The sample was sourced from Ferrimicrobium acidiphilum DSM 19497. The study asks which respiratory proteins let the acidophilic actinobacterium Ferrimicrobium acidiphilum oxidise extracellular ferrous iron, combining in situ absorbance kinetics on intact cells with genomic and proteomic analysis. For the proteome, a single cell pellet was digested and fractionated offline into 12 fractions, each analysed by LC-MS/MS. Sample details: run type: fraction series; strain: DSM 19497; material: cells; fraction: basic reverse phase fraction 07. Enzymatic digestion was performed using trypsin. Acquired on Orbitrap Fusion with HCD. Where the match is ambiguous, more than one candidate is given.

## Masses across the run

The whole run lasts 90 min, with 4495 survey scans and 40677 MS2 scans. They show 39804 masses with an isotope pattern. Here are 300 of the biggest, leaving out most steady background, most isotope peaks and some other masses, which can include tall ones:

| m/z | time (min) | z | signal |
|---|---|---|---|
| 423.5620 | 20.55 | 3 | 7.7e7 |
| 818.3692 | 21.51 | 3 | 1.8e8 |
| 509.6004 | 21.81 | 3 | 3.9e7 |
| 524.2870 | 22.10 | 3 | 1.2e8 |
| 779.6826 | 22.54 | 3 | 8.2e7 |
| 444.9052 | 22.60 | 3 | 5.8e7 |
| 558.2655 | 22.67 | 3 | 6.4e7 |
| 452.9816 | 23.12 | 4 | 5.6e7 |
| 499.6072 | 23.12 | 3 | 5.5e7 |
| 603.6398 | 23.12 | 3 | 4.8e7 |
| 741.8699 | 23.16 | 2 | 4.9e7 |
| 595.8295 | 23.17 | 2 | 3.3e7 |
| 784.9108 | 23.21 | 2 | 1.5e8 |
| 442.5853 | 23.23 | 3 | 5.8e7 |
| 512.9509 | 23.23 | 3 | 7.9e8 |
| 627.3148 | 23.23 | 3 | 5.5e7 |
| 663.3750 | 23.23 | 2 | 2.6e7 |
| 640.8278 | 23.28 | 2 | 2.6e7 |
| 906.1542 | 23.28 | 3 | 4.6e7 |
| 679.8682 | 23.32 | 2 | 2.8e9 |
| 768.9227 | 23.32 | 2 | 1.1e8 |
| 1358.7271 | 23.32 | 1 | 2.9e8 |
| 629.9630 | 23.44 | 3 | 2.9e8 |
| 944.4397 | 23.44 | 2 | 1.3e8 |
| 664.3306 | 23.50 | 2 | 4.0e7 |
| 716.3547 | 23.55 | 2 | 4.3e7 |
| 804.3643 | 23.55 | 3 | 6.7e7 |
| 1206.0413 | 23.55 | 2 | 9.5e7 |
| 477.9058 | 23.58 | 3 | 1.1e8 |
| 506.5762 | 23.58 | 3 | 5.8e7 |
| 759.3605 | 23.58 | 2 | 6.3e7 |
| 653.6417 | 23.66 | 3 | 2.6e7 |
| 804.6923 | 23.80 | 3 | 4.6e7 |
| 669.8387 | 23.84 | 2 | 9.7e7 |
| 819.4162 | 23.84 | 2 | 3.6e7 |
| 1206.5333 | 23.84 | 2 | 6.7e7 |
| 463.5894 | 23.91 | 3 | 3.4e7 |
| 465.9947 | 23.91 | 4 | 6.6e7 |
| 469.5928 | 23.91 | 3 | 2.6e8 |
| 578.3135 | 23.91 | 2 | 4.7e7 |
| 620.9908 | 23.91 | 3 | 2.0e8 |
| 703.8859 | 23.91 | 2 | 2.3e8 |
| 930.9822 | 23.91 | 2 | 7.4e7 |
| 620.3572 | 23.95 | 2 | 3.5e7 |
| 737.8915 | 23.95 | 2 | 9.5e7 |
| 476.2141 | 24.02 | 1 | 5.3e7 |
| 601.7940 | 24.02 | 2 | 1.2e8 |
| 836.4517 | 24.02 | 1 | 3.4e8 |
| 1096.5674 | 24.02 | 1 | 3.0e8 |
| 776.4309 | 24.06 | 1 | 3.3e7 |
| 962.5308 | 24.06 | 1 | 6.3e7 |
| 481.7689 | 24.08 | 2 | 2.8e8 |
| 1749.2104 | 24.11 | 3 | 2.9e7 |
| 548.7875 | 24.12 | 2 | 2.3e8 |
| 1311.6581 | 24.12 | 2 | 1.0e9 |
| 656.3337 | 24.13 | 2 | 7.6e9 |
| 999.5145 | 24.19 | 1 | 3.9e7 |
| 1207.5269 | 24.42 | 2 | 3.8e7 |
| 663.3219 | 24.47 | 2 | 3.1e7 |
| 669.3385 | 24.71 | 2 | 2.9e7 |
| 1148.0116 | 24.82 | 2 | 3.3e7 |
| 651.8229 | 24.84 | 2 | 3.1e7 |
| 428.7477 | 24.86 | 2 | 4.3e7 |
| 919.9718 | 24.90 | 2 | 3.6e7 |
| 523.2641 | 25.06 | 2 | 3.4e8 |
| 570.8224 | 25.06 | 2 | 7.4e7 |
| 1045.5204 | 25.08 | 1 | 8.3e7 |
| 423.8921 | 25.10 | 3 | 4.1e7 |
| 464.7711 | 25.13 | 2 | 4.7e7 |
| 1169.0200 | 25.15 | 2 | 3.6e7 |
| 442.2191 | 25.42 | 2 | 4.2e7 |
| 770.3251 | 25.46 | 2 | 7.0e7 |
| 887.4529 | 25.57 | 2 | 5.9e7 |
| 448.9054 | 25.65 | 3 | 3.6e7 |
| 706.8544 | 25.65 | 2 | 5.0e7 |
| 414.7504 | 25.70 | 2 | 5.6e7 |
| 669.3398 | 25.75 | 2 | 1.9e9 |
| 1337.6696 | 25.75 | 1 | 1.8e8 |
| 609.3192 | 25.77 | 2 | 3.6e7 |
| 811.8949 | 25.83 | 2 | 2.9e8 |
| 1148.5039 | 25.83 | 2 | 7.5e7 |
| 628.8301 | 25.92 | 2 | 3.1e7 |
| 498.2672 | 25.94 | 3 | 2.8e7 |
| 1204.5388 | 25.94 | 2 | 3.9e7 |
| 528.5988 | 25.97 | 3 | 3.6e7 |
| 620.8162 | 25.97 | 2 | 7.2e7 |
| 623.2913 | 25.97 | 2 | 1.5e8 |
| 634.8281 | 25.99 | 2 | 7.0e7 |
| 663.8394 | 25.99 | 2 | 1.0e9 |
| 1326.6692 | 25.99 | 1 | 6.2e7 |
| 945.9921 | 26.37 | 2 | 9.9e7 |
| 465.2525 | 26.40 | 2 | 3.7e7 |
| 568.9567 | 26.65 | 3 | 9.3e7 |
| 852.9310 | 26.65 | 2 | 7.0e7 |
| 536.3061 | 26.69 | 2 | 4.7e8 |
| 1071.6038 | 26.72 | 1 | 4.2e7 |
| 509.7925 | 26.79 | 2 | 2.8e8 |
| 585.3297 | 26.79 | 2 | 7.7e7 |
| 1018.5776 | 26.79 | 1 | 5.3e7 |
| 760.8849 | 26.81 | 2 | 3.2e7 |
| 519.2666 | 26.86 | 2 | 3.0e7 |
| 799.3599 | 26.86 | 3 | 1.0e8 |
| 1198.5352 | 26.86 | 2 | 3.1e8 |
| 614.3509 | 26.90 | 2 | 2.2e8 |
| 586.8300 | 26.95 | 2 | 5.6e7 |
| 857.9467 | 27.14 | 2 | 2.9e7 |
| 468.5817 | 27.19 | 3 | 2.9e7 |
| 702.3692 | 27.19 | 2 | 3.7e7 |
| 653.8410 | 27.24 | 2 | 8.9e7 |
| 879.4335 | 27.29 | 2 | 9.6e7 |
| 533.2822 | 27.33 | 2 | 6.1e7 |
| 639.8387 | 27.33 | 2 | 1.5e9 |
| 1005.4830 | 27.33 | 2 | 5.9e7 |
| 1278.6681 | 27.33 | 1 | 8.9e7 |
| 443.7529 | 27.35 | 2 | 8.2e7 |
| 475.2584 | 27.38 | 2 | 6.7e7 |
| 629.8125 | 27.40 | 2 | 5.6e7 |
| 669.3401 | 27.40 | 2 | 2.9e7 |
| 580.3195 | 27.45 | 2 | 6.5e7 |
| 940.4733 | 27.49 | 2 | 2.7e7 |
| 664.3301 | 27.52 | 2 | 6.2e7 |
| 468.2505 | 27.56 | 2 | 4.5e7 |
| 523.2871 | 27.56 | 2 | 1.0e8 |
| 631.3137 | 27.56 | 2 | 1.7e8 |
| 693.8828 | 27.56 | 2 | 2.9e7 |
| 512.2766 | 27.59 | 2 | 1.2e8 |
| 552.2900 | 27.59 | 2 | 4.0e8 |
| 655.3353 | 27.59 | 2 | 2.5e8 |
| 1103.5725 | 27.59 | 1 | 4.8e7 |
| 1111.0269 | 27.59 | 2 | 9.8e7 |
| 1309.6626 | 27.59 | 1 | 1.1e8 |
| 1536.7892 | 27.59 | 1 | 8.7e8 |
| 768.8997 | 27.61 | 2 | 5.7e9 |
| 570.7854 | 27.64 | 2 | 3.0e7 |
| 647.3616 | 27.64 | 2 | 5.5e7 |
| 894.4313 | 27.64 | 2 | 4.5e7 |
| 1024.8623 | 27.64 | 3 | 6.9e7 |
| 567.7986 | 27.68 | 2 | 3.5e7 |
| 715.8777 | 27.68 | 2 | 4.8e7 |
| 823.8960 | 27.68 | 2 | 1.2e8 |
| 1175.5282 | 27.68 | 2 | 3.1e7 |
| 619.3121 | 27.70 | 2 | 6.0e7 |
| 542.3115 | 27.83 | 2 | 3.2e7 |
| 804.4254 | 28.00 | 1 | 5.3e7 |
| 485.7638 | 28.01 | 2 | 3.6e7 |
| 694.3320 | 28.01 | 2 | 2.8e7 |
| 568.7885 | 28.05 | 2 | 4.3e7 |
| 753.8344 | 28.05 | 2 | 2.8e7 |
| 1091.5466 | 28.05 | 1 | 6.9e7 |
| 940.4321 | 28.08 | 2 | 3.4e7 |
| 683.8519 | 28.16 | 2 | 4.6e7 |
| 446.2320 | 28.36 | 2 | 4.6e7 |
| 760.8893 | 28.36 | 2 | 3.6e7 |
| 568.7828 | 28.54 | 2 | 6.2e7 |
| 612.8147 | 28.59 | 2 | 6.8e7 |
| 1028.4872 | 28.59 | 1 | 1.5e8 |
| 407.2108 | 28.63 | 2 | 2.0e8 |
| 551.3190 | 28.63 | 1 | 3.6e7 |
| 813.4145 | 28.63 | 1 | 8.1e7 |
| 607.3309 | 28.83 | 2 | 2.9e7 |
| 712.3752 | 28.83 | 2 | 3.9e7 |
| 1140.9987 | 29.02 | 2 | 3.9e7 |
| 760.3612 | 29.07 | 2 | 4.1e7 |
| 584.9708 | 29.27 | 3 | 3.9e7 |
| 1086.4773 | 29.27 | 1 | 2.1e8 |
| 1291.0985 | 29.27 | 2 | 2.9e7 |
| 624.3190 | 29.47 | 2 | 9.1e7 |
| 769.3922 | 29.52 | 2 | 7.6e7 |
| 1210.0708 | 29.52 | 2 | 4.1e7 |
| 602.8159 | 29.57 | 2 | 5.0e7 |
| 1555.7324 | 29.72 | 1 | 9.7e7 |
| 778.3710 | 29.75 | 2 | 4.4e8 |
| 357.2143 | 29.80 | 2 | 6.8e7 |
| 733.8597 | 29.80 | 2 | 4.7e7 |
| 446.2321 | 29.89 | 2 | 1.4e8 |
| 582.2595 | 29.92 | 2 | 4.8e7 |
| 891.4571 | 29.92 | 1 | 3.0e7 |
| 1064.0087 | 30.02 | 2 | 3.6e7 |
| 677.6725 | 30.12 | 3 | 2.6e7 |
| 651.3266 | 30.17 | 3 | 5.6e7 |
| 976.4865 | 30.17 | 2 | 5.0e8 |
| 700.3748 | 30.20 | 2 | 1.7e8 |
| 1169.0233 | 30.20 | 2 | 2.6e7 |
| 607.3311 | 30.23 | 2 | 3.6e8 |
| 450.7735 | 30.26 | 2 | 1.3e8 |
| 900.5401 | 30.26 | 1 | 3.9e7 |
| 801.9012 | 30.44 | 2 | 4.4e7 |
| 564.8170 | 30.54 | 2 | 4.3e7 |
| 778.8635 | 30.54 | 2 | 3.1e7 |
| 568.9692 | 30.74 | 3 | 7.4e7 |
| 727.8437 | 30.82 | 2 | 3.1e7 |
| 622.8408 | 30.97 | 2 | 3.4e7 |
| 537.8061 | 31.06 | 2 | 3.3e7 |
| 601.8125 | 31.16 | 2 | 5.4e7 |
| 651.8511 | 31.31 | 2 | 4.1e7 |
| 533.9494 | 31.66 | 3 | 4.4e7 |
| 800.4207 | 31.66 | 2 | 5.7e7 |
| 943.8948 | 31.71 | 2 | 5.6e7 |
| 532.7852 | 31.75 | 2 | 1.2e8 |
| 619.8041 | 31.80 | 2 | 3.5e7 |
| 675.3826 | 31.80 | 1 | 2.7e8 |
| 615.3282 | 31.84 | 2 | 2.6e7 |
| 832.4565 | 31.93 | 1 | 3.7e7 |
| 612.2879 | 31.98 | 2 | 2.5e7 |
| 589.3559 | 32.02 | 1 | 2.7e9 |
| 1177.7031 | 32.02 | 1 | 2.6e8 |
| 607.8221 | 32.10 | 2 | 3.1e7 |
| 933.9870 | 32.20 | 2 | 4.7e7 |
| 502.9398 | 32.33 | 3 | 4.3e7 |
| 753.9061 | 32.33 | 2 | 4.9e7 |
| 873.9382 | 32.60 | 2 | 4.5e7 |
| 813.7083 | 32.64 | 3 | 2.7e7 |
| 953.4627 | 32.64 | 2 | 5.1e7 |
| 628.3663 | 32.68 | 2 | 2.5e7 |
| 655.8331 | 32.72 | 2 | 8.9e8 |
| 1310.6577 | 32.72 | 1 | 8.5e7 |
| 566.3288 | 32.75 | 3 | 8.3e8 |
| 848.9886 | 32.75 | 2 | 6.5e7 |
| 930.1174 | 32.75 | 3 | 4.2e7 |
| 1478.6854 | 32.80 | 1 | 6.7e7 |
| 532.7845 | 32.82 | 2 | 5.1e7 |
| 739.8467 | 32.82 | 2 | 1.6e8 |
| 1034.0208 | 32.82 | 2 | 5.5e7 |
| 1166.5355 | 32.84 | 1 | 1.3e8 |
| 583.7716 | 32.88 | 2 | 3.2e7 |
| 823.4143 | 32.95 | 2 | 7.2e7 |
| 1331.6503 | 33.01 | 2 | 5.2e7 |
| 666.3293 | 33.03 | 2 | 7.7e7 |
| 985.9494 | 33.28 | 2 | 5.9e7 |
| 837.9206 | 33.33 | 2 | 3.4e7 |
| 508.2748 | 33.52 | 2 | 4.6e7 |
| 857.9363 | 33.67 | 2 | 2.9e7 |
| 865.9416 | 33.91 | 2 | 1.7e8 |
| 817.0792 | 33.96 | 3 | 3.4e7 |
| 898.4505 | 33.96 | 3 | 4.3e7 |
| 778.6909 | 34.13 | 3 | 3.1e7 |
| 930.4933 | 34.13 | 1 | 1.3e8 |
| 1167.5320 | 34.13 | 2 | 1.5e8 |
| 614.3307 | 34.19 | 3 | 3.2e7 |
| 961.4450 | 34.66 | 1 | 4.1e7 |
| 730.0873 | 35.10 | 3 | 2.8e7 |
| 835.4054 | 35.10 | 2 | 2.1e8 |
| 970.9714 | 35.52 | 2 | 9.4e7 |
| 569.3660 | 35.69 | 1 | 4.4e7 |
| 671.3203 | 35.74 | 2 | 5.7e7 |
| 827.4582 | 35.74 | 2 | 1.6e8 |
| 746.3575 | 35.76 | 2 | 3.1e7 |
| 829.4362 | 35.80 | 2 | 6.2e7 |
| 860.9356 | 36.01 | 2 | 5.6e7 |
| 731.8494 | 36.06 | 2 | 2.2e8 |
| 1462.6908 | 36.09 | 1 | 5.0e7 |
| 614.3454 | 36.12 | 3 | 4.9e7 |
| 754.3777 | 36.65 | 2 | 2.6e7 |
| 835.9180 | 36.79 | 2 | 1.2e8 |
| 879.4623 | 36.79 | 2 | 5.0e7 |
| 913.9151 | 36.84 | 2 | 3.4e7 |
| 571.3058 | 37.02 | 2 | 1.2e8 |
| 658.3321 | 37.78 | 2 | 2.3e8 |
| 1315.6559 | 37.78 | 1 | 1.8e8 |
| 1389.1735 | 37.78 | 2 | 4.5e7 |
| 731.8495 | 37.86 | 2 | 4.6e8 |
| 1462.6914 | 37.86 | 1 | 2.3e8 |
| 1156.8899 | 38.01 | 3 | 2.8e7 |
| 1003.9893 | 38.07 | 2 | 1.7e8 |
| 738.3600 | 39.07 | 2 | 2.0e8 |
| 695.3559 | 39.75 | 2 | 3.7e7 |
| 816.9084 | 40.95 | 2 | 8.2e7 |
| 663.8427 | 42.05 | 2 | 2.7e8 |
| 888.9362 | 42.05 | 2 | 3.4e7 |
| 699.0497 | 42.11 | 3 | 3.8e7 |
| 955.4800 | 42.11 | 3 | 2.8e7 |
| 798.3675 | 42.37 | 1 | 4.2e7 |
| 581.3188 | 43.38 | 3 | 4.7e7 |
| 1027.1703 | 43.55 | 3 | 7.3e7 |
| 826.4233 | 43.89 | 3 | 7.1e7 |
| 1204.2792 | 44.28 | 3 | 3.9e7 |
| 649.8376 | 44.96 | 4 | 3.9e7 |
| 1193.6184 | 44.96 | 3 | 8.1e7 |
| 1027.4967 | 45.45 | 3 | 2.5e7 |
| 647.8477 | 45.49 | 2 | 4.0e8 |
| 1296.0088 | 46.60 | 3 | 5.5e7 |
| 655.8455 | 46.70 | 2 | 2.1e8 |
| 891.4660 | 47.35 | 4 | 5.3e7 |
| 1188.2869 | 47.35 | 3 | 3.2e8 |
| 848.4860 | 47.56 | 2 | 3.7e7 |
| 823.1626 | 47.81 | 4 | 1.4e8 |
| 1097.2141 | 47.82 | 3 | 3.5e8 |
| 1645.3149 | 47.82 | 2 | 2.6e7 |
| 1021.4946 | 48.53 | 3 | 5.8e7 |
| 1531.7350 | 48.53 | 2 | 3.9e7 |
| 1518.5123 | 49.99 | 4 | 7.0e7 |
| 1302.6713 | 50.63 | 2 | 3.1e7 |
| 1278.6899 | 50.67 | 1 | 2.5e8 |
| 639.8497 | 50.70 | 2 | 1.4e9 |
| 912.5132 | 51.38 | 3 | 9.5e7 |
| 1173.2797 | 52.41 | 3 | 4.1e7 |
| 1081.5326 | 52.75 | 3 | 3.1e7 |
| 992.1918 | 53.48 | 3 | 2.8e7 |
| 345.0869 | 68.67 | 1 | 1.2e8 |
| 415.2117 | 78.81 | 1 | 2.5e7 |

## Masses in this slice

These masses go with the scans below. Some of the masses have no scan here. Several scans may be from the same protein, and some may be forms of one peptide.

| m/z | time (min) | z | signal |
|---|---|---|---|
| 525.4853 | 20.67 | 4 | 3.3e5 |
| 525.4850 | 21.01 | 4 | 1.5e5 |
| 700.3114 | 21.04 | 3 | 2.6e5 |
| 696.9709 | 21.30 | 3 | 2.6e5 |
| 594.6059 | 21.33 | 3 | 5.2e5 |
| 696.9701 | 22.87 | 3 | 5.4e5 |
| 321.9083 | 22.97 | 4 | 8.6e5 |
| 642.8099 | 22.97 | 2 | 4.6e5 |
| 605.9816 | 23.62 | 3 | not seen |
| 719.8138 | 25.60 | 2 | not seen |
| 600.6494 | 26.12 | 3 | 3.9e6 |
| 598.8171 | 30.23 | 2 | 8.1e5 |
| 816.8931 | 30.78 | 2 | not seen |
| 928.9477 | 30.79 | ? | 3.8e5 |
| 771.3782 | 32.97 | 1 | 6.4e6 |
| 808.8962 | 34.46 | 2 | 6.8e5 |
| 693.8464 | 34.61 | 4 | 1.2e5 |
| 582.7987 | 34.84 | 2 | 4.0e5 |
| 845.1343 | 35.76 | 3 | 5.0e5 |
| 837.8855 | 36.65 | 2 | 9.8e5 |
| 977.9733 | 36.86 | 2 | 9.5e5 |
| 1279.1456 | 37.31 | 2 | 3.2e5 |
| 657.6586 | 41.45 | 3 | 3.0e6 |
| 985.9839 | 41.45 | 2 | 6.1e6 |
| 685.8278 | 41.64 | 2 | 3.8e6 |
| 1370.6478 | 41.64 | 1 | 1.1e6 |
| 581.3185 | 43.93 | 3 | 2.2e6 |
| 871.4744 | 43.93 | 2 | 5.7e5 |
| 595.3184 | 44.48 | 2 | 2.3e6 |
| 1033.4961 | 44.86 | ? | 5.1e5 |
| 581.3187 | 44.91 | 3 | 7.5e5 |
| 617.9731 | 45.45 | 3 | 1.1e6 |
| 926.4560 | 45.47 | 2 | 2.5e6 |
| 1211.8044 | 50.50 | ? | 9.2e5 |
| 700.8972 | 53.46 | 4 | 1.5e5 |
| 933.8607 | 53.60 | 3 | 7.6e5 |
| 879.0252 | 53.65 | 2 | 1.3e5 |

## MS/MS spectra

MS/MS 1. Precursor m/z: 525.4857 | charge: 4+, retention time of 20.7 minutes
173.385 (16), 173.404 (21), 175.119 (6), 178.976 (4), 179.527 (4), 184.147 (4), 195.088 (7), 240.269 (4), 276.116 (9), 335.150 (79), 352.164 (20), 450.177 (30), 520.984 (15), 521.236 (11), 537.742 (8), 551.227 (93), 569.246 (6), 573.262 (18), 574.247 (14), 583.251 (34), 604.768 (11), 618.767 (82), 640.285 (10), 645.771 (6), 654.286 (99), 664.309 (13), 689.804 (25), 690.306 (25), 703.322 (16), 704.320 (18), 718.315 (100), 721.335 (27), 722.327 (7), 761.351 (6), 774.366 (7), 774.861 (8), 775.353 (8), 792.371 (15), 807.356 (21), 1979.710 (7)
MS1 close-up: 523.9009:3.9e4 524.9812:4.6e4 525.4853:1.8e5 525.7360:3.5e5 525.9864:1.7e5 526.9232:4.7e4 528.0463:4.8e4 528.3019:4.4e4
Possible peptides:
* HGPTYGGHPTC(cam)AAAGLTN(deam)C(cam)R: 0.99
Fragment annotation: b15++ at 718.32, b13++ at 654.29, y4+ at 551.23, b12++ at 618.77, y2+ at 335.15, b11++ at 583.25, y3+ at 450.18, y6+ at 721.34, b14++ isotope at 690.31, b14++ at 689.80, b8+ at 807.36, y6-H2O++ at 352.16, y6-H2O+ at 703.32, y7+ at 792.37, precursor-H2O++++ at 520.98, b11-H2O++ at 574.25, y5+ at 664.31, precursor-NH3++++ at 521.24, y4++ at 276.12, b16++ at 774.86, b2+ at 195.09, y7-H2O+ at 774.37, y1+ at 175.12

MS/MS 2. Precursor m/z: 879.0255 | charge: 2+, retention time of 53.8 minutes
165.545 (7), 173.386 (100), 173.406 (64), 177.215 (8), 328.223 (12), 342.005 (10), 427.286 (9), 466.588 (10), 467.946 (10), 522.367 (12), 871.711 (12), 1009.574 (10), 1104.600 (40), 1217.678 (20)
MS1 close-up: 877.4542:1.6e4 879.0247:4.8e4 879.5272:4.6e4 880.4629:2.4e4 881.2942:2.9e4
Possible peptides:
* TLLVLIGEVLTTTDIR: 0.90
Fragment annotation: y10+ at 1104.60, y11+ at 1217.68, b3+ at 328.22, b5-H2O+ at 522.37, b4+ at 427.29

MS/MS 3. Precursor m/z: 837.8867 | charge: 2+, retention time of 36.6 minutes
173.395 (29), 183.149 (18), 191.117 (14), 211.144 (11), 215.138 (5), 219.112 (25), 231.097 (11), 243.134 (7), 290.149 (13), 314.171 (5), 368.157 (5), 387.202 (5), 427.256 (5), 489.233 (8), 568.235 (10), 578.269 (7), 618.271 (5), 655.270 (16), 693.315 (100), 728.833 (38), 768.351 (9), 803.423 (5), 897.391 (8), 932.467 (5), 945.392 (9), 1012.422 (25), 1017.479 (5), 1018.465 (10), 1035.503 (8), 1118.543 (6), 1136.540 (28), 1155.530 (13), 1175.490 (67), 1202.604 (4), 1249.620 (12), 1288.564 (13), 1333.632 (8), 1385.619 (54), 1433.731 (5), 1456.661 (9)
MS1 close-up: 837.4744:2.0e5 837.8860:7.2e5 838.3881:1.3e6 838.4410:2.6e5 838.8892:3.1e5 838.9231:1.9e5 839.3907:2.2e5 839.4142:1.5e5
Possible peptides:
* AFAPIYDELSAEHPD: 0.99
Fragment annotation: y12++ at 693.32, y10+ at 1175.49, y12+ at 1385.62, y13++ at 728.83, b2+ at 219.11, y9+ at 1012.42, int PI-CO at 183.15, y6+ at 655.27, a2+ at 191.12, y11+ at 1288.56, b3+ at 290.15, y2+ at 231.10, int PI at 211.14, y5+ at 568.24, y13+ at 1456.66, y7+ at 768.35, y8+ at 897.39, int PIYD at 489.23, int EL at 243.13, int EL-CO at 215.14, y3+ at 368.16, b4+ at 387.20

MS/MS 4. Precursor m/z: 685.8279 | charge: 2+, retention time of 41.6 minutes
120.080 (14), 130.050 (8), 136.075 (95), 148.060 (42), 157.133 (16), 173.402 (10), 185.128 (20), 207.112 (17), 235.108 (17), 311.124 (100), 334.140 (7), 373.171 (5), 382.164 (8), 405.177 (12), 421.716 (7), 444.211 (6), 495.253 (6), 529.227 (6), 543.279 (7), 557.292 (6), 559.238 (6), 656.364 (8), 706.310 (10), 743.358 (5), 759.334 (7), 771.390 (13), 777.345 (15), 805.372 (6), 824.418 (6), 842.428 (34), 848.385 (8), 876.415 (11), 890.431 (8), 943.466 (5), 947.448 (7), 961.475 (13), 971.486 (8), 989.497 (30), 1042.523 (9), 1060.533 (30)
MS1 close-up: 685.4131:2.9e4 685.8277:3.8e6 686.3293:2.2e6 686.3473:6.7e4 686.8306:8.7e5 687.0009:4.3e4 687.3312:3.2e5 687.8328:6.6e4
Possible peptides:
* ALVDSGIDAFAYE: 0.99
Fragment annotation: y2+ at 311.12, immonium Y at 136.08, y1+ at 148.06, b9+ at 842.43, b11+ at 1060.53, b10+ at 989.50, b2+ at 185.13, int AY-CO at 207.11, int AY at 235.11, a2+ at 157.13, immonium F at 120.08, b8+ at 771.39, int DAFA at 405.18, b11-H2O+ at 1042.52, b7+ at 656.36, b10-H2O+ at 971.49, y1-H2O+ at 130.05, y3+ at 382.16, int DAF at 334.14, b6+ at 543.28, b9-H2O+ at 824.42, y4+ at 529.23, int DSGI at 373.17

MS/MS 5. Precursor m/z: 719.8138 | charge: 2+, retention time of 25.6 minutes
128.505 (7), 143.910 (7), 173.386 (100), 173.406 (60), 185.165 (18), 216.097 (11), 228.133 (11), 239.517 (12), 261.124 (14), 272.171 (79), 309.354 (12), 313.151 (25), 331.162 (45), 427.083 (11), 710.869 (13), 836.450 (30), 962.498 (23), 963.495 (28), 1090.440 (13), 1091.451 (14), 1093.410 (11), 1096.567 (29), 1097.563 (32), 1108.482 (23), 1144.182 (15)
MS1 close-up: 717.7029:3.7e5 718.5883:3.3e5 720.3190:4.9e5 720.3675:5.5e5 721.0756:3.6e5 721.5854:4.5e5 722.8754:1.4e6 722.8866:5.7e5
Possible peptides: no confident match

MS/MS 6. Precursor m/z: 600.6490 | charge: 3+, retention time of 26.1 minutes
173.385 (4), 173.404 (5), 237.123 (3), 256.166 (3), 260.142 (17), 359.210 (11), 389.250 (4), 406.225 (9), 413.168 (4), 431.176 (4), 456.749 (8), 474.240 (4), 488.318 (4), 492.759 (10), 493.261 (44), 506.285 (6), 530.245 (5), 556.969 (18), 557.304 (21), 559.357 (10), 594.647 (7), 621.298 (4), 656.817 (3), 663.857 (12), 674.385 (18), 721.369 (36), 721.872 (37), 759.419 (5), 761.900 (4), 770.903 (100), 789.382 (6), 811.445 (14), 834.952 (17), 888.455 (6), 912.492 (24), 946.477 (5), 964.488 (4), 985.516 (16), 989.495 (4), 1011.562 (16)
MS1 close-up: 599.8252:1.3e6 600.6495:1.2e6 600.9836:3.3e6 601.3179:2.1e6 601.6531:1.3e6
Possible peptides:
* MKVDESVVTHDAVLTR: 0.99
Fragment annotation: y14++ at 770.90, y13++ isotope at 721.87, y13++ at 721.37, y8+ at 912.49, y15+++ isotope at 557.30, y6+ at 674.39, y15+++ at 556.97, b2+ at 260.14, y15++ at 834.95, y9+ at 1011.56, y7+ at 811.45, y12++ at 663.86, b3+ at 359.21, y5+ at 559.36, y7++ at 406.23, y8++ at 456.75, precursor-H2O+++ at 594.65, b7+ at 789.38, b8+ at 888.46, y9++ at 506.29, y14-H2O++ at 761.90, b11++ at 621.30, int VDES at 431.18, b9+ at 989.50, y3+ at 389.25, y4+ at 488.32, b4+ at 474.24, b12++ at 656.82

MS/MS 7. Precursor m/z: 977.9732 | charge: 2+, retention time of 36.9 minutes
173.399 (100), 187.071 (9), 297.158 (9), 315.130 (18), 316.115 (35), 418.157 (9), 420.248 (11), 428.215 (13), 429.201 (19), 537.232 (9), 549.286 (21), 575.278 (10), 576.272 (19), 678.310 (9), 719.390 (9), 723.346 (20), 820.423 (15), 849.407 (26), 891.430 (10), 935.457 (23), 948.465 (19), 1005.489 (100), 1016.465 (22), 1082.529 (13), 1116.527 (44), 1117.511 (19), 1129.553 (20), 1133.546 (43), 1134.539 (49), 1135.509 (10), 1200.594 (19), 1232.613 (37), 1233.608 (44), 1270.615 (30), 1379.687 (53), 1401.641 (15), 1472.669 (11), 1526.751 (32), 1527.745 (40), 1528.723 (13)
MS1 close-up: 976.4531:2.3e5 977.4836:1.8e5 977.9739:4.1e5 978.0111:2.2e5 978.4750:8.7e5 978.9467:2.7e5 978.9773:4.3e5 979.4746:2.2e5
Possible peptides:
* DAQ(deam)IFFVQGGGDAVETATK: 0.98
Fragment annotation: y11+ at 1005.49, y14+ at 1379.69, y12-NH3+ at 1116.53, y13+ isotope at 1233.61, y12+ at 1133.55, y15+ isotope at 1527.75, y13+ at 1232.61, b3+ at 316.12, y15+ at 1526.75, y5+ at 549.29, b6+ at 723.35, b4+ at 429.20, y10+ at 948.47, b5+ at 576.27, y16++ at 820.42, y4+ at 420.25, y9+ at 891.43, y7+ at 719.39, b2+ at 187.07

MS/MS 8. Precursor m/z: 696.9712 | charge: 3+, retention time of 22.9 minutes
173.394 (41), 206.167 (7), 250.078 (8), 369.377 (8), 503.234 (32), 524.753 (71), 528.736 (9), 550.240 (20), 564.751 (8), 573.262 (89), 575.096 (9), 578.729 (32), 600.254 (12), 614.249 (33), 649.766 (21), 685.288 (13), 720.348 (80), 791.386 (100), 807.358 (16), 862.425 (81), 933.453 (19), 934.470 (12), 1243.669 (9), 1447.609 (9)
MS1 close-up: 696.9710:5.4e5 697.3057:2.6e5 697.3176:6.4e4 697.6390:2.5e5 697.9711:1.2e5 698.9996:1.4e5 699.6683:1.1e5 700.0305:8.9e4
Possible peptides:
* HGPTYGGHPTC(triox)AAAGLTNC(cam)R: 0.40
Fragment annotation: y7+ at 791.39, y8+ at 862.43, y6+ at 720.35, b12++ at 614.25, b10++ at 503.23, b11++ at 578.73, b13++ at 649.77, y4+ at 550.24, y9+ at 933.45, b8+ at 807.36, b14++ at 685.29

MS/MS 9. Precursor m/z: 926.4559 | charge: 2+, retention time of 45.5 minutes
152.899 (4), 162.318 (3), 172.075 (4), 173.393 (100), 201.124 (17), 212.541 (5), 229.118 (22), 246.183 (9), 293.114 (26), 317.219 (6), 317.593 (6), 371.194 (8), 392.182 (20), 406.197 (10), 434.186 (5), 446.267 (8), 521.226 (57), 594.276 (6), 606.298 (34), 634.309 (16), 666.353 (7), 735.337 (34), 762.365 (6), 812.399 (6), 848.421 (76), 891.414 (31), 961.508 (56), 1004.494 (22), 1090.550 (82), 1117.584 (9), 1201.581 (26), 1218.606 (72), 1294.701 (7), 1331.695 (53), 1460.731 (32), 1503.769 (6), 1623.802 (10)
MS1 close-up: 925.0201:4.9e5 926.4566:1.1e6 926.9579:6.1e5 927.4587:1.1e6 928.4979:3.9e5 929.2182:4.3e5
Possible peptides:
* DIYELQEILEC(cam)EAVK: 0.99
Fragment annotation: y9+ at 1090.55, y7+ at 848.42, y10+ at 1218.61, b4+ at 521.23, y8+ at 961.51, y11+ at 1331.70, y6+ at 735.34, y5+ at 606.30, y12+ at 1460.73, b7+ at 891.41, int YE at 293.11, y10-NH3+ at 1201.58, b2+ at 229.12, b8+ at 1004.49, b3+ at 392.18, a2+ at 201.12, b5+ at 634.31, y13+ at 1623.80, int IYE at 406.20, b9+ at 1117.58, y2+ at 246.18, int ELQ at 371.19, y4+ at 446.27, y11++ at 666.35, y13++ at 812.40, b6+ at 762.37, y3+ at 317.22

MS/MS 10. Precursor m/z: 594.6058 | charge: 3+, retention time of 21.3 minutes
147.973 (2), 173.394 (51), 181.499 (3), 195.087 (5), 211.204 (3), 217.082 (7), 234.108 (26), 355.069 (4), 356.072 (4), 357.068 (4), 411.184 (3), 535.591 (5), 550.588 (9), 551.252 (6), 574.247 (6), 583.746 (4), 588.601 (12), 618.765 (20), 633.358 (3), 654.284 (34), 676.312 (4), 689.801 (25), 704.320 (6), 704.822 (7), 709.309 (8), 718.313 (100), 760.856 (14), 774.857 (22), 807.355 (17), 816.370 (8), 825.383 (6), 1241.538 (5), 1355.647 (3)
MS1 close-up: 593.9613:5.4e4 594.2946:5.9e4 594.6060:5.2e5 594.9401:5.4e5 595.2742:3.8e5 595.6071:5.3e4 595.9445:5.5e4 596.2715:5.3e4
Relative to scan 1, this peptide measures about 317.12 Da lighter. The peaks in common include that scan's b2+, b8+, b12++, b13++, b14++, b15++ and b16++. Moved by the same mass: scan 1's y4+ to 234.11 (y2+ here).
Possible peptides:
* HGPTYGGHPTC(cam)AAAGLTN: 0.90
Fragment annotation: b15++ at 718.31, b13++ at 654.28, y2+ at 234.11, b14++ at 689.80, b16++ at 774.86, b12++ at 618.77, b8+ at 807.36, precursor-H2O+++ at 588.60, b17-H2O++ at 816.37, b15-H2O++ at 709.31, y2-NH3+ at 217.08, b17++ at 825.38, b11-H2O++ at 574.25, b2+ at 195.09

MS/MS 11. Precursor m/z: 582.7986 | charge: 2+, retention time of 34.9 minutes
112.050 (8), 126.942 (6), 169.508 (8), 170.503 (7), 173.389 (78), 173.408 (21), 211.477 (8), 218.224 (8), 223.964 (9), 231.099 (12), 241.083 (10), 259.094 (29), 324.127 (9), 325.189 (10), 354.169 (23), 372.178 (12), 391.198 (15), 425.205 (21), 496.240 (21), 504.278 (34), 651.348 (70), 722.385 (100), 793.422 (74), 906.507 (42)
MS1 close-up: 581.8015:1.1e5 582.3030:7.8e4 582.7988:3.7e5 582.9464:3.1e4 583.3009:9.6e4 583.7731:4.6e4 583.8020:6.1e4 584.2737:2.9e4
Possible peptides:
* EELAAFLSER: 0.99
Fragment annotation: y6+ at 722.39, y7+ at 793.42, y5+ at 651.35, y8+ at 906.51, y4+ at 504.28, b2+ at 259.09, b3-H2O+ at 354.17, b5-H2O+ at 496.24, b4-H2O+ at 425.21, y3+ at 391.20, a2+ at 231.10, b3+ at 372.18, b2-H2O+ at 241.08

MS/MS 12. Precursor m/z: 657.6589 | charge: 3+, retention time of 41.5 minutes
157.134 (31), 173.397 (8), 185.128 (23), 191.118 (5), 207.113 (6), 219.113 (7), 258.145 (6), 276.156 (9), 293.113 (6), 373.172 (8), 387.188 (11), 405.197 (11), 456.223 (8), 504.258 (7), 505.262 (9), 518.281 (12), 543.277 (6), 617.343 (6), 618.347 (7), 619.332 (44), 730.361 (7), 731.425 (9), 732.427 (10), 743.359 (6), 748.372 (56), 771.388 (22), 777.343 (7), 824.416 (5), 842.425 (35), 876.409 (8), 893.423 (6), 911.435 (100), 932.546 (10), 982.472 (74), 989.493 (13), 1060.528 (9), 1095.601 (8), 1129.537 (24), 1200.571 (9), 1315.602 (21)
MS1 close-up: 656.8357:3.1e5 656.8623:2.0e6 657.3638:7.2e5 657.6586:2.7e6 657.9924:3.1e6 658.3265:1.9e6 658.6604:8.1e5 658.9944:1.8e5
Relative to scan 4, this peptide measures about 600.31 Da heavier. Shared peaks include that scan's b2+, b6+, b8+, b9+, b10+ and b11+. Moved by the same mass: that scan's y1+ to 748.37 (y6+ here), y2+ to 911.44 (y7+ here), y3+ to 982.47 (y8+ here), y4+ to 1129.54 (y9+ here).
Possible peptides:
* ALVDSGIDAFAYETLEEK: 0.99
Fragment annotation: y7+ at 911.44, y8+ at 982.47, y6+ at 748.37, y5+ at 619.33, b9+ at 842.43, a2+ at 157.13, y9+ at 1129.54, b2+ at 185.13, b8+ at 771.39, y11+ at 1315.60, b10+ at 989.49, y4+ at 518.28, y3-H2O+ at 387.19, y3+ at 405.20, b11+ at 1060.53, y10+ at 1200.57, y2+ at 276.16, y7++ at 456.22, int DSGI at 373.17, int AF at 219.11, y6-H2O+ at 730.36, y13++ at 743.36, y7-H2O+ at 893.42, int YE at 293.11, y2-H2O+ at 258.15, b6+ at 543.28, b9-H2O+ at 824.42, int AF-CO at 191.12

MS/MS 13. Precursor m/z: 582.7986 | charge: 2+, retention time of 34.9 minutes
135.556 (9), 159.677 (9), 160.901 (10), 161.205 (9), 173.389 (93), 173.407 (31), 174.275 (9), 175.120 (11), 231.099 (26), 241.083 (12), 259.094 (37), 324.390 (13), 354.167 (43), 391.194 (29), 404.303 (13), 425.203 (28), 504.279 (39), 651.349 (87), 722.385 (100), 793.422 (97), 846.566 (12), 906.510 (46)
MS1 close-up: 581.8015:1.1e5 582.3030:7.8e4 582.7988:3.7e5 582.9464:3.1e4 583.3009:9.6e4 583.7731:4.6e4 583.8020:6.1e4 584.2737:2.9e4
Same precursor as scan 11 and at about the same time. Shared peaks include scan 11's b2+, y3+, y4+, y5+, y6+, y7+ and y8+.
Possible peptides:
* EELAAFLSER: 0.99
Fragment annotation: y6+ at 722.39, y7+ at 793.42, y5+ at 651.35, y8+ at 906.51, b3-H2O+ at 354.17, y4+ at 504.28, b2+ at 259.09, y3+ at 391.19, b4-H2O+ at 425.20, a2+ at 231.10, b2-H2O+ at 241.08, y1+ at 175.12

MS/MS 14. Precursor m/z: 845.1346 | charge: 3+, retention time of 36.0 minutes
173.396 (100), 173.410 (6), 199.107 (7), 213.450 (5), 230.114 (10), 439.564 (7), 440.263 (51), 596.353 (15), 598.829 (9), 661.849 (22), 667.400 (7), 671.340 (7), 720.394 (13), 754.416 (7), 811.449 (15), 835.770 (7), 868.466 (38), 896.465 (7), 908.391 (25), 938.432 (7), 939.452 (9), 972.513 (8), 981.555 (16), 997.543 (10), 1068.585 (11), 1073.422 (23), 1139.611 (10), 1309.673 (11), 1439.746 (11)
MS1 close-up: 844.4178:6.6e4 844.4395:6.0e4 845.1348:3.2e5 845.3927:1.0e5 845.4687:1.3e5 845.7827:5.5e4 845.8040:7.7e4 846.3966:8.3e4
Possible peptides:
* TAAIVGAHYLAAGSGVLLGGSAGVPPAR: 0.90
Fragment annotation: y4+ at 440.26, y10+ at 868.47, b15-H2O++ at 661.85, y11+ at 981.56, y9+ at 811.45, y6+ at 596.35, b16++ at 720.39, b11+ at 1068.59, b16+ at 1439.75, b10+ at 997.54, b12+ at 1139.61, b13++ at 598.83, y8+ at 754.42, y7+ at 667.40

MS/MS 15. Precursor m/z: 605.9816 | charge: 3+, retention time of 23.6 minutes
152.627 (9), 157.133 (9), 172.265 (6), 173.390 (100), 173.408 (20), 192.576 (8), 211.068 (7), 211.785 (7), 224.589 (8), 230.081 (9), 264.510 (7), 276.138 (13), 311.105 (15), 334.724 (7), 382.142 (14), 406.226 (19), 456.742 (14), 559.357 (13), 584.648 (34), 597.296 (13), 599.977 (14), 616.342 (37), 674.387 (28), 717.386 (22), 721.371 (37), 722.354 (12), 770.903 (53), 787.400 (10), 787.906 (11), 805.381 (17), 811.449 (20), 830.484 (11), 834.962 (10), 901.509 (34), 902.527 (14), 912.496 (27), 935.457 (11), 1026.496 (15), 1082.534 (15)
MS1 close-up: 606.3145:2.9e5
Relative to scan 6, the neutral mass is about 16.00 Da heavier. The peaks in common include scan 6's y6+, y7+, y7++, y8+, y8++, y13++, y14++ and y15++. Shifted by that mass: scan 6's b2+ to 276.14, b7+ to 805.38.
Possible peptides:
* M(ox)KVDESVVTHDAVLTR: 0.99
Fragment annotation: y14++ at 770.90, y13++ at 721.37, precursor-CH4SO+++ at 584.65, y6+ at 674.39, y8+ at 912.50, y7+ at 811.45, y7++ at 406.23, b7+ at 805.38, precursor-H2O+++ at 599.98, y8++ at 456.74, b2+ at 276.14, y5+ at 559.36, y15++ at 834.96

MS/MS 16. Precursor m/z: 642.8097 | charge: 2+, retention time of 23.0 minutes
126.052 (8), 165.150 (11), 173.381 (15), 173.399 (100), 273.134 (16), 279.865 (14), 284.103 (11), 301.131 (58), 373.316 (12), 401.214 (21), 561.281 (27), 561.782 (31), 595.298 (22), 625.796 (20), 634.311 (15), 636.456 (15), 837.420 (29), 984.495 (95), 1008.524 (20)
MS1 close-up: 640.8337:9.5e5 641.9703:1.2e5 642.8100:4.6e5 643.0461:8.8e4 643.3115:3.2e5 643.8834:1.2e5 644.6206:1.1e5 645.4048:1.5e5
Possible peptides:
* YHFELGHPER: 0.99
Fragment annotation: y8+ at 984.50, b2+ at 301.13, y9++ isotope at 561.78, y7+ at 837.42, y9++ at 561.28, y5+ at 595.30, y3+ at 401.21, a2+ at 273.13

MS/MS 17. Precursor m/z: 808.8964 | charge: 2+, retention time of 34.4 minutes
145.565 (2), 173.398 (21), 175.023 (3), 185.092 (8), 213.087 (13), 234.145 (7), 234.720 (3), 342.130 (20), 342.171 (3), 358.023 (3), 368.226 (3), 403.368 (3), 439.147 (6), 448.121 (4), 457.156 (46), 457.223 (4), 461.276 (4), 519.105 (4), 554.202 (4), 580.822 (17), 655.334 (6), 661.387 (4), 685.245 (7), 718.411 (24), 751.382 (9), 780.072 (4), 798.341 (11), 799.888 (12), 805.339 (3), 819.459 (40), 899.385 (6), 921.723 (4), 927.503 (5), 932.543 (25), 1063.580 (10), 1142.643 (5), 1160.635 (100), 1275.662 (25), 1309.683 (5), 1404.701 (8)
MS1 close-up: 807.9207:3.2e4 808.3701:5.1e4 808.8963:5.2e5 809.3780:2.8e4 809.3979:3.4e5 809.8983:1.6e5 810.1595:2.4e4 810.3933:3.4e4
Possible peptides:
* DPEDPMLTGSLNISK: 0.99
Fragment annotation: y11+ at 1160.64, b4+ at 457.16, y8+ at 819.46, y12+ at 1275.66, y9+ at 932.54, y7+ at 718.41, b3+ at 342.13, y11++ at 580.82, b2+ at 213.09, precursor-H2O++ at 799.89, b7+ at 798.34, y10+ at 1063.58, y14++ at 751.38, a2+ at 185.09, y13+ at 1404.70, y2+ at 234.15, b6+ at 685.25, b8+ at 899.39, b4-H2O+ at 439.15, y4+ at 461.28, y6+ at 661.39, b5+ at 554.20

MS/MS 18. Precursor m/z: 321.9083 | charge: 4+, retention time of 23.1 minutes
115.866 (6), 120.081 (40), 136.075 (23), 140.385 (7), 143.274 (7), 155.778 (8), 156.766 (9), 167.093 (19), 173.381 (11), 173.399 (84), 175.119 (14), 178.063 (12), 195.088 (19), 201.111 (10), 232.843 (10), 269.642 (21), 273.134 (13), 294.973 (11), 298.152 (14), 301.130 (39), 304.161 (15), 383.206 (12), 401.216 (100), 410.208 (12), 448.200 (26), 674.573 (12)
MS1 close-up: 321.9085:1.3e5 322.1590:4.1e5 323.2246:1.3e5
Possible peptides:
* YHFELGHPER: 0.99
Fragment annotation: y3+ at 401.22, immonium F at 120.08, b2+ at 301.13, b3+ at 448.20, immonium Y at 136.08, y4++ at 269.64, int GH at 195.09, int GH-CO at 167.09, y2+ at 304.16, y1+ at 175.12, y5++ at 298.15, a2+ at 273.13, y3-H2O+ at 383.21, y7-H2O++ at 410.21, y3++ at 201.11

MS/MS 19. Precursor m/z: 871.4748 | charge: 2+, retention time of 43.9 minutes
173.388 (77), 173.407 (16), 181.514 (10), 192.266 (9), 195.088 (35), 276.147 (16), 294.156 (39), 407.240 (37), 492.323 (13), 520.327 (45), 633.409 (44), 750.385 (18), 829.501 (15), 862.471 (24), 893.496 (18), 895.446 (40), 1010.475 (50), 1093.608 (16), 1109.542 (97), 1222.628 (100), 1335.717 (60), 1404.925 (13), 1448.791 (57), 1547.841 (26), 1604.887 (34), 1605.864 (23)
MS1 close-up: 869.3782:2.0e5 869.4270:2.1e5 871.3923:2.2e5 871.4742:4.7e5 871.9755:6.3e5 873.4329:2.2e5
Possible peptides:
* HGVLLIVDSVIC(cam)GFGR: 0.99
Fragment annotation: y11+ at 1222.63, y10+ at 1109.54, y12+ at 1335.72, y13+ at 1448.79, y9+ at 1010.48, b5+ at 520.33, b6+ at 633.41, y8+ at 895.45, b3+ at 294.16, b4+ at 407.24, b2+ at 195.09, y15+ at 1604.89, precursor-H2O++ at 862.47, b3-H2O+ at 276.15, b8-H2O+ at 829.50

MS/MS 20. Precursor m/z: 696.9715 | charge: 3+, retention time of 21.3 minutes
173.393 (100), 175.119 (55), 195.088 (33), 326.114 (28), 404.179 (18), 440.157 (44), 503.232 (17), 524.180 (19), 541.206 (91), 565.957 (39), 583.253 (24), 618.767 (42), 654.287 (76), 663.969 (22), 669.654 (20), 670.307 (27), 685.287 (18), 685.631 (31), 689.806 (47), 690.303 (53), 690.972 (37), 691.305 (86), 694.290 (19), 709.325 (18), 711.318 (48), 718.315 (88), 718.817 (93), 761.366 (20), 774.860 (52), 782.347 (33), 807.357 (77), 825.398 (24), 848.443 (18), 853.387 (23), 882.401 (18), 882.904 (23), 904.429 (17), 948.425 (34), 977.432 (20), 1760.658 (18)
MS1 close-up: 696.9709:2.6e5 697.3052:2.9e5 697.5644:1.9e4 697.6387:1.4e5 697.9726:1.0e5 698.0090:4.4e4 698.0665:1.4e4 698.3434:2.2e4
Against scan 1, the neutral mass is about 10.02 Da lighter. The peaks in common include that scan's b2+, b8+, b11++, b12++, b14++, b15++, b16++ and y1+. Shifted by that mass: that scan's y3+ to 440.16, y4+ to 541.21, y5+ to 654.29, y6+ to 711.32, y7+ to 782.35.
Possible peptides:
* HGPTYGGHPTC(cam)AAAGLTNC(triox)R: 0.90
Fragment annotation: b15++ isotope at 718.82, y4+ at 541.21, b15++ at 718.32, precursor-NH3+++ at 691.31, b8+ at 807.36, y5+ at 654.29, y1+ at 175.12, b14++ isotope at 690.30, b16++ at 774.86, y6+ at 711.32, b14++ at 689.81, y3+ at 440.16, b12++ at 618.77, precursor-H2O+++ at 690.97, y7+ at 782.35, b2+ at 195.09, y2+ at 326.11, b11++ at 583.25, b18++ isotope at 882.90, y8+ at 853.39, y4-NH3+ at 524.18, y6-NH3+ at 694.29, b8++ at 404.18, b18++ at 882.40, b10++ at 503.23

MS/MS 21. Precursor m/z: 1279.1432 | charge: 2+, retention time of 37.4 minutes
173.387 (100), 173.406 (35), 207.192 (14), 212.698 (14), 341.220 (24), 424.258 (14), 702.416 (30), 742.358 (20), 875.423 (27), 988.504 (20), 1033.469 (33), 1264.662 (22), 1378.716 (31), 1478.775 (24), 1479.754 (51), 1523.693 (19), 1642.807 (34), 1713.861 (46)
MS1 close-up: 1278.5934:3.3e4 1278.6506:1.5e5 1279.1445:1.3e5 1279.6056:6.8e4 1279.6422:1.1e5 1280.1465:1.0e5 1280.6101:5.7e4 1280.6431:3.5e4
Possible peptides:
* NLLTSESVAYTNGQ(deam)NYVNATGLVK: 0.45
* NLLTSESVAYTNGQN(deam)YVNATGLVK: 0.35
* NLLTSESVAYTN(deam)GQNYVNATGLVK: 0.10
These differ only in where the modification sits.
Fragment annotation, assuming the first: y14+ at 1479.75, y16+ at 1713.86, y15+ at 1642.81, y13+ at 1378.72, y7+ at 702.42, b3+ at 341.22, y12+ at 1264.66, b4-H2O+ at 424.26

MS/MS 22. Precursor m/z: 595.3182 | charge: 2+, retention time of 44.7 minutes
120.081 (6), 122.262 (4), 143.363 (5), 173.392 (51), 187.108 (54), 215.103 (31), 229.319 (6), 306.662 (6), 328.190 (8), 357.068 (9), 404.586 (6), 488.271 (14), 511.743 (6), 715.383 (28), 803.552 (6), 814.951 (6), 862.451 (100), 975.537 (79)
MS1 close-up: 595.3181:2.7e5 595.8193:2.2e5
Possible peptides:
* IVDELLSEGSK: 0.60
Fragment annotation: y8+ at 862.45, b3+ at 328.19

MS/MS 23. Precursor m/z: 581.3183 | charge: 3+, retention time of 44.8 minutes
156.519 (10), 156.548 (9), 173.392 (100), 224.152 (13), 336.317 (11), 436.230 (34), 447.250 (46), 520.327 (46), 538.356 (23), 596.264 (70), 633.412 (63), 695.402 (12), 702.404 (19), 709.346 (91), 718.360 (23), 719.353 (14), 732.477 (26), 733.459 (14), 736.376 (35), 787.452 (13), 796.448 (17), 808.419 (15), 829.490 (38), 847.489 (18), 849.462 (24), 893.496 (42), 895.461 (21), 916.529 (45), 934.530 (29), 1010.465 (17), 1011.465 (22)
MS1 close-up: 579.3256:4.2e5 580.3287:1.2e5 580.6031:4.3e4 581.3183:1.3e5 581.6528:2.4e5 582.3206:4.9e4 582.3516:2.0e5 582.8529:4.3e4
The same neutral mass as scan 19, at another charge. The peaks in common include that scan's b5+, b6+, y8+ and y9+.
Possible peptides:
* HGVLLIVDSVIC(cam)GFGR: 0.99
Fragment annotation: y6+ at 709.35, y5+ at 596.26, b6+ at 633.41, b5+ at 520.33, b9-H2O+ at 916.53, b8-H2O+ at 829.49, y4+ at 436.23, b9+ at 934.53, b7+ at 732.48, y8+ at 895.46, b8+ at 847.49, y9+ at 1010.47, y7+ at 808.42

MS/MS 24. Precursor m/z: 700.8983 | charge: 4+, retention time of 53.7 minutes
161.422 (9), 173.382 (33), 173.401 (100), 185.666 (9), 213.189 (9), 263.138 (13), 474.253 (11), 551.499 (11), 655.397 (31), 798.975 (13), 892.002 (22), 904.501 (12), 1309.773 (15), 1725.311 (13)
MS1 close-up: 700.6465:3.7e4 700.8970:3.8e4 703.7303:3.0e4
Possible peptides:
* VYLFGPGVALGESSIPAVVAVLEDLRK isolated at M+1: 0.60
Fragment annotation: y12++ at 655.40, y17++ at 892.00, y12+ at 1309.77, y15++ at 798.98, b2+ at 263.14, b9+ at 904.50

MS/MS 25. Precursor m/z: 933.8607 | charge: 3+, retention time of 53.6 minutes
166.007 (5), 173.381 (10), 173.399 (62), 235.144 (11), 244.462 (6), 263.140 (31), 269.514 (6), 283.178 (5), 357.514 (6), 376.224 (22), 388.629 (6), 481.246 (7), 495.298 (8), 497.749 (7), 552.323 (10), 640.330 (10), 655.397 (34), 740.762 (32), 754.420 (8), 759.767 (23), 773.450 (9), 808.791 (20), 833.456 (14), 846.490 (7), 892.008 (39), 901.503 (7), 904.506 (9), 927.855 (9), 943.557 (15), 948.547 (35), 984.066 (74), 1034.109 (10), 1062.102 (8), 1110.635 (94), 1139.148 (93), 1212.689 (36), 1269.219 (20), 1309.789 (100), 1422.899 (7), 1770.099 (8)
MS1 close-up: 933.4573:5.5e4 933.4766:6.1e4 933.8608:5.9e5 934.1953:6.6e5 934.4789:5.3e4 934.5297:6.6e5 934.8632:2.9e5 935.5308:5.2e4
Possible peptides:
* VYLFGPGVALGESSIPAVVAVLEDLRK: 0.90
Fragment annotation: y12+ at 1309.79, y22++ at 1110.64, y23++ at 1139.15, y19++ at 984.07, y17++ at 892.01, y24++ at 1212.69, y18++ at 948.55, y12++ at 655.40, b2+ at 263.14, b3+ at 376.22, y25++ at 1269.22, y24+++ at 808.79, y8+ at 943.56, b8+ at 833.46, a2+ at 235.14, b9+ at 904.51, y6+ at 773.45, precursor-H2O+++ at 927.86, y21++ at 1062.10, int YLFG at 481.25, y25+++ at 846.49

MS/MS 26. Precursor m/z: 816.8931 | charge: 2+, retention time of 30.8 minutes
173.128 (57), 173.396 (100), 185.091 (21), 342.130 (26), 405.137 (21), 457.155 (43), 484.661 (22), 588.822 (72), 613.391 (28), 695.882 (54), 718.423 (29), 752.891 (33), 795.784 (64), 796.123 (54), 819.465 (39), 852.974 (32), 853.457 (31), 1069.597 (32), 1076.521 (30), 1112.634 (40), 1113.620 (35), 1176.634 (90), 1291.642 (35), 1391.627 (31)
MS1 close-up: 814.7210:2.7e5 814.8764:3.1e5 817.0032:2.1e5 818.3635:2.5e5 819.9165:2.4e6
Against scan 17, the neutral mass is about 15.99 Da heavier. The peaks in common include scan 17's b3+, b4+, y7+ and y8+. Shifted by that mass, divided by the ion's charge: scan 17's y11+ to 1176.63, y11++ to 588.82, y12+ to 1291.64.
Possible peptides:
* DPEDPM(ox)LTGSLNISK: 0.90
Fragment annotation: y11+ at 1176.63, y11++ at 588.82, b4+ at 457.16, y11-CH4SO+ at 1112.63, y8+ at 819.47, y12+ at 1291.64, y7+ at 718.42, b3+ at 342.13, a2+ at 185.09

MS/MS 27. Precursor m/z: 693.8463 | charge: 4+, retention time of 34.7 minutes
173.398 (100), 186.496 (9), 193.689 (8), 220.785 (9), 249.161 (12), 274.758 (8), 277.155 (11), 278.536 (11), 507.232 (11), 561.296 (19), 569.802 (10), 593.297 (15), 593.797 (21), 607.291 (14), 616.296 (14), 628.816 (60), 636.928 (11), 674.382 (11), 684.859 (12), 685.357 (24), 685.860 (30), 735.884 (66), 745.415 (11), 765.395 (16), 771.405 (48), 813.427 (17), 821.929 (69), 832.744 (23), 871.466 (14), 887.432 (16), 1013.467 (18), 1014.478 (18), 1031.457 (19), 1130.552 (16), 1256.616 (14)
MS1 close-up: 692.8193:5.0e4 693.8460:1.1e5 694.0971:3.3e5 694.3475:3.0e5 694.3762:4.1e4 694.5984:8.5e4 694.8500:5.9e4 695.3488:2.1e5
Possible peptides:
* LYMAHQEGTVTATLASSEHAISEAVR: 0.99
Fragment annotation: y16++ at 821.93, y14++ at 735.88, y12++ at 628.82, y15++ at 771.41, y13++ isotope at 685.86, y13++ at 685.36, y24+++ at 832.74, y11++ isotope at 593.80, b9+ at 1031.46, y5+ at 561.30, b19++ at 1014.48, b9-H2O+ at 1013.47, b10+ at 1130.55, y22+++ at 765.40, y11++ at 593.30, y17++ at 871.47, b5+ at 616.30, b11-H2O++ at 607.29, y12+ at 1256.62, a2+ at 249.16, b9-H2O++ at 507.23, y6+ at 674.38, b2+ at 277.16, y7+ at 745.42

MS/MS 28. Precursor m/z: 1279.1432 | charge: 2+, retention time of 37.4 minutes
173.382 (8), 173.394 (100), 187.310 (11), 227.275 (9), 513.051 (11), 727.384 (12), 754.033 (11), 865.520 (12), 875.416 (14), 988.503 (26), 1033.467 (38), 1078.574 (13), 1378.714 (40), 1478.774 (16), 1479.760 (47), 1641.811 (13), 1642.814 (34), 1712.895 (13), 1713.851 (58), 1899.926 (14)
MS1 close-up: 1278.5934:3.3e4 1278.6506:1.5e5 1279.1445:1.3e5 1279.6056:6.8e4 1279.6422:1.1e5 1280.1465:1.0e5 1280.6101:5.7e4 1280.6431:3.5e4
Possible peptides:
* NLLTSESVAYTN(deam)GQNYVNATGLVK: 0.40
* NLLTSESVAYTNGQ(deam)NYVNATGLVK: 0.15
* NLLTSESVAYTNGQNYVN(deam)ATGLVK: 0.10
* NLLTSESVAYTNGQN(deam)YVNATGLVK: 0.10
These differ only in where the modification sits.
Fragment annotation, assuming the first: y16+ at 1713.85, y14+ at 1479.76, y13+ at 1378.71, y15+ at 1642.81, y18+ at 1899.93, y10+ at 1078.57

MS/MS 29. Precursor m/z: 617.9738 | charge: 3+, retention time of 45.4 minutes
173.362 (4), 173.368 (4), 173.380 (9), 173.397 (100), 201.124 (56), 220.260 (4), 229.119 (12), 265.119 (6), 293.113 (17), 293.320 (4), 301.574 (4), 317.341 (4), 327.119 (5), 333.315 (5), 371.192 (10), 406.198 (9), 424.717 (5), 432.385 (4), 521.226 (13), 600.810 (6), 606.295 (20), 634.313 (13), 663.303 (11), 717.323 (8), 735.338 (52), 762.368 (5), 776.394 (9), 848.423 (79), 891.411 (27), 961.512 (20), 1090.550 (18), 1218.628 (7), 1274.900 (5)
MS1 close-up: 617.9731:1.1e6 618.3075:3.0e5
The same neutral mass as scan 9, at another charge and at about the same time. The peaks in common include that scan's b5+, b6+, b7+, y5+, y6+, y7+, y8+ and y9+.
Possible peptides:
* DIYELQEILEC(cam)EAVK: 0.99
Fragment annotation: y7+ at 848.42, a2+ at 201.12, y6+ at 735.34, b7+ at 891.41, y5+ at 606.30, y8+ at 961.51, y9+ at 1090.55, int YE at 293.11, b4+ at 521.23, b5+ at 634.31, b2+ at 229.12, int ELQ at 371.19, int IYE at 406.20, y6-H2O+ at 717.32, int YE-CO at 265.12, y10-H2O++ at 600.81, b6+ at 762.37, y7++ at 424.72

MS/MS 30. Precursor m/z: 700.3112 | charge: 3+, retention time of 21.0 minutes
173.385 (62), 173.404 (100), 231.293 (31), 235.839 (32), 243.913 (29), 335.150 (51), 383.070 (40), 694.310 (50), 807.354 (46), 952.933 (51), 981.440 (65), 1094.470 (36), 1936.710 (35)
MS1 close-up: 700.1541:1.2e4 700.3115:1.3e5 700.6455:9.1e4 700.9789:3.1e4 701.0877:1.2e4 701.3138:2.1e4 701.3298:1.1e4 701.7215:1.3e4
Possible peptides:
* HGPTYGGHPTC(cam)AAAGLTN(deam)C(cam)R: 0.90
Fragment annotation: y19++ at 981.44, y2+ at 335.15, y18++ at 952.93, precursor-H2O+++ at 694.31, b8+ at 807.35, y10+ at 1094.47

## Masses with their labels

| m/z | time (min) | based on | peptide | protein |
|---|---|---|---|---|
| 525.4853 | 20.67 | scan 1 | HGPTYGGHPTC(cam)AAAGLTN(deam)C(cam)R | bioK2 |
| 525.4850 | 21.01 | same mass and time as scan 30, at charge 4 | HGPTYGGHPTC(cam)AAAGLTN(deam)C(cam)R | bioK2 |
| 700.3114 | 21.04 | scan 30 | HGPTYGGHPTC(cam)AAAGLTN(deam)C(cam)R | bioK2 |
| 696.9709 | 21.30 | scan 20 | HGPTYGGHPTC(cam)AAAGLTNC(triox)R | bioK2 |
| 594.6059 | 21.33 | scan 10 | HGPTYGGHPTC(cam)AAAGLTN | bioK2 |
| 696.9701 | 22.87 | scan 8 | HGPTYGGHPTC(triox)AAAGLTNC(cam)R (only a guess) | bioK2, if the peptide is right |
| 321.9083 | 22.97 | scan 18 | YHFELGHPER | bioK2 |
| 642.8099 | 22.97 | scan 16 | YHFELGHPER | bioK2 |
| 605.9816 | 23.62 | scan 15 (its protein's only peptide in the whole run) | M(ox)KVDESVVTHDAVLTR | mhqR (rests on one peptide) |
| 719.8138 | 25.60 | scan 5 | unassigned | - |
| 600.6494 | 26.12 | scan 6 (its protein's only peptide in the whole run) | MKVDESVVTHDAVLTR | mhqR (rests on one peptide) |
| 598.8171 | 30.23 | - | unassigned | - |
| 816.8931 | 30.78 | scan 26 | DPEDPM(ox)LTGSLNISK | ald |
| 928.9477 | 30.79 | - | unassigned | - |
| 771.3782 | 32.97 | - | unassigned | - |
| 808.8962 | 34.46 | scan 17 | DPEDPMLTGSLNISK | ald |
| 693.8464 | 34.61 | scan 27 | LYMAHQEGTVTATLASSEHAISEAVR | ald |
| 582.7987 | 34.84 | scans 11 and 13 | EELAAFLSER | bioK2 |
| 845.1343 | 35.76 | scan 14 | TAAIVGAHYLAAGSGVLLGGSAGVPPAR | ald |
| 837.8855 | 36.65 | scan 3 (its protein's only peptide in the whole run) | AFAPIYDELSAEHPD | trxC (rests on one peptide) |
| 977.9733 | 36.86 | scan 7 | DAQ(deam)IFFVQGGGDAVETATK | bioK2 |
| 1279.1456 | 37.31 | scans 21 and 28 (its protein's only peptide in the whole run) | NLLTSESVAYTNGQ(deam)NYVNATGLVK (site uncertain) | epsG (rests on one peptide) |
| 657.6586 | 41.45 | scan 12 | ALVDSGIDAFAYETLEEK | ald |
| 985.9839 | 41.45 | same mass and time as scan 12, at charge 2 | ALVDSGIDAFAYETLEEK | ald |
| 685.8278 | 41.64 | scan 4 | ALVDSGIDAFAYE | ald |
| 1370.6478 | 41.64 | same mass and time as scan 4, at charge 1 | ALVDSGIDAFAYE | ald |
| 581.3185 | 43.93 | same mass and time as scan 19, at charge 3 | HGVLLIVDSVIC(cam)GFGR | bioK2 |
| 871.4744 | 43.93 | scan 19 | HGVLLIVDSVIC(cam)GFGR | bioK2 |
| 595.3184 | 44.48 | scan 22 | IVDELLSEGSK (uncertain) | cobM, if the peptide is right |
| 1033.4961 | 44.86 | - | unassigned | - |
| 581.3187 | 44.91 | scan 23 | HGVLLIVDSVIC(cam)GFGR | bioK2 |
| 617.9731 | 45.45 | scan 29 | DIYELQEILEC(cam)EAVK | mcbR3 |
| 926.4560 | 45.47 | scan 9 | DIYELQEILEC(cam)EAVK | mcbR3 |
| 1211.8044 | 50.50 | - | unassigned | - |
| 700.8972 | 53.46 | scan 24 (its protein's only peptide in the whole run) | VYLFGPGVALGESSIPAVVAVLEDLRK isolated at M+1 (uncertain) | DsrE/DsrF-like family protein (A0A0D8FUZ8), if the peptide is right (rests on one peptide) |
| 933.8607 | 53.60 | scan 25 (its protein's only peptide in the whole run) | VYLFGPGVALGESSIPAVVAVLEDLRK | DsrE/DsrF-like family protein (A0A0D8FUZ8) (rests on one peptide) |
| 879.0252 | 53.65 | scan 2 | TLLVLIGEVLTTTDIR | cobM |

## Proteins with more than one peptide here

- Scans 1, 7, 10, 11, 13, 16, 18, 19, 20, 23 and 30: 6 peptides of L-lysine--8-amino-7-oxononanoate transaminase (bioK2, A0A0D8FS89). These scans cover residues 82-91, 96-114, 119-128, 220-235 and 288-307 of its 419 residues. Scan 8 may belong here too.
- Scans 4, 12, 14, 17, 26 and 27: 5 peptides of Alanine dehydrogenase 1 (ald, A0A0D8FYF4). These scans cover residues 107-124, 140-167, 201-226 and 323-337 of its 351 residues.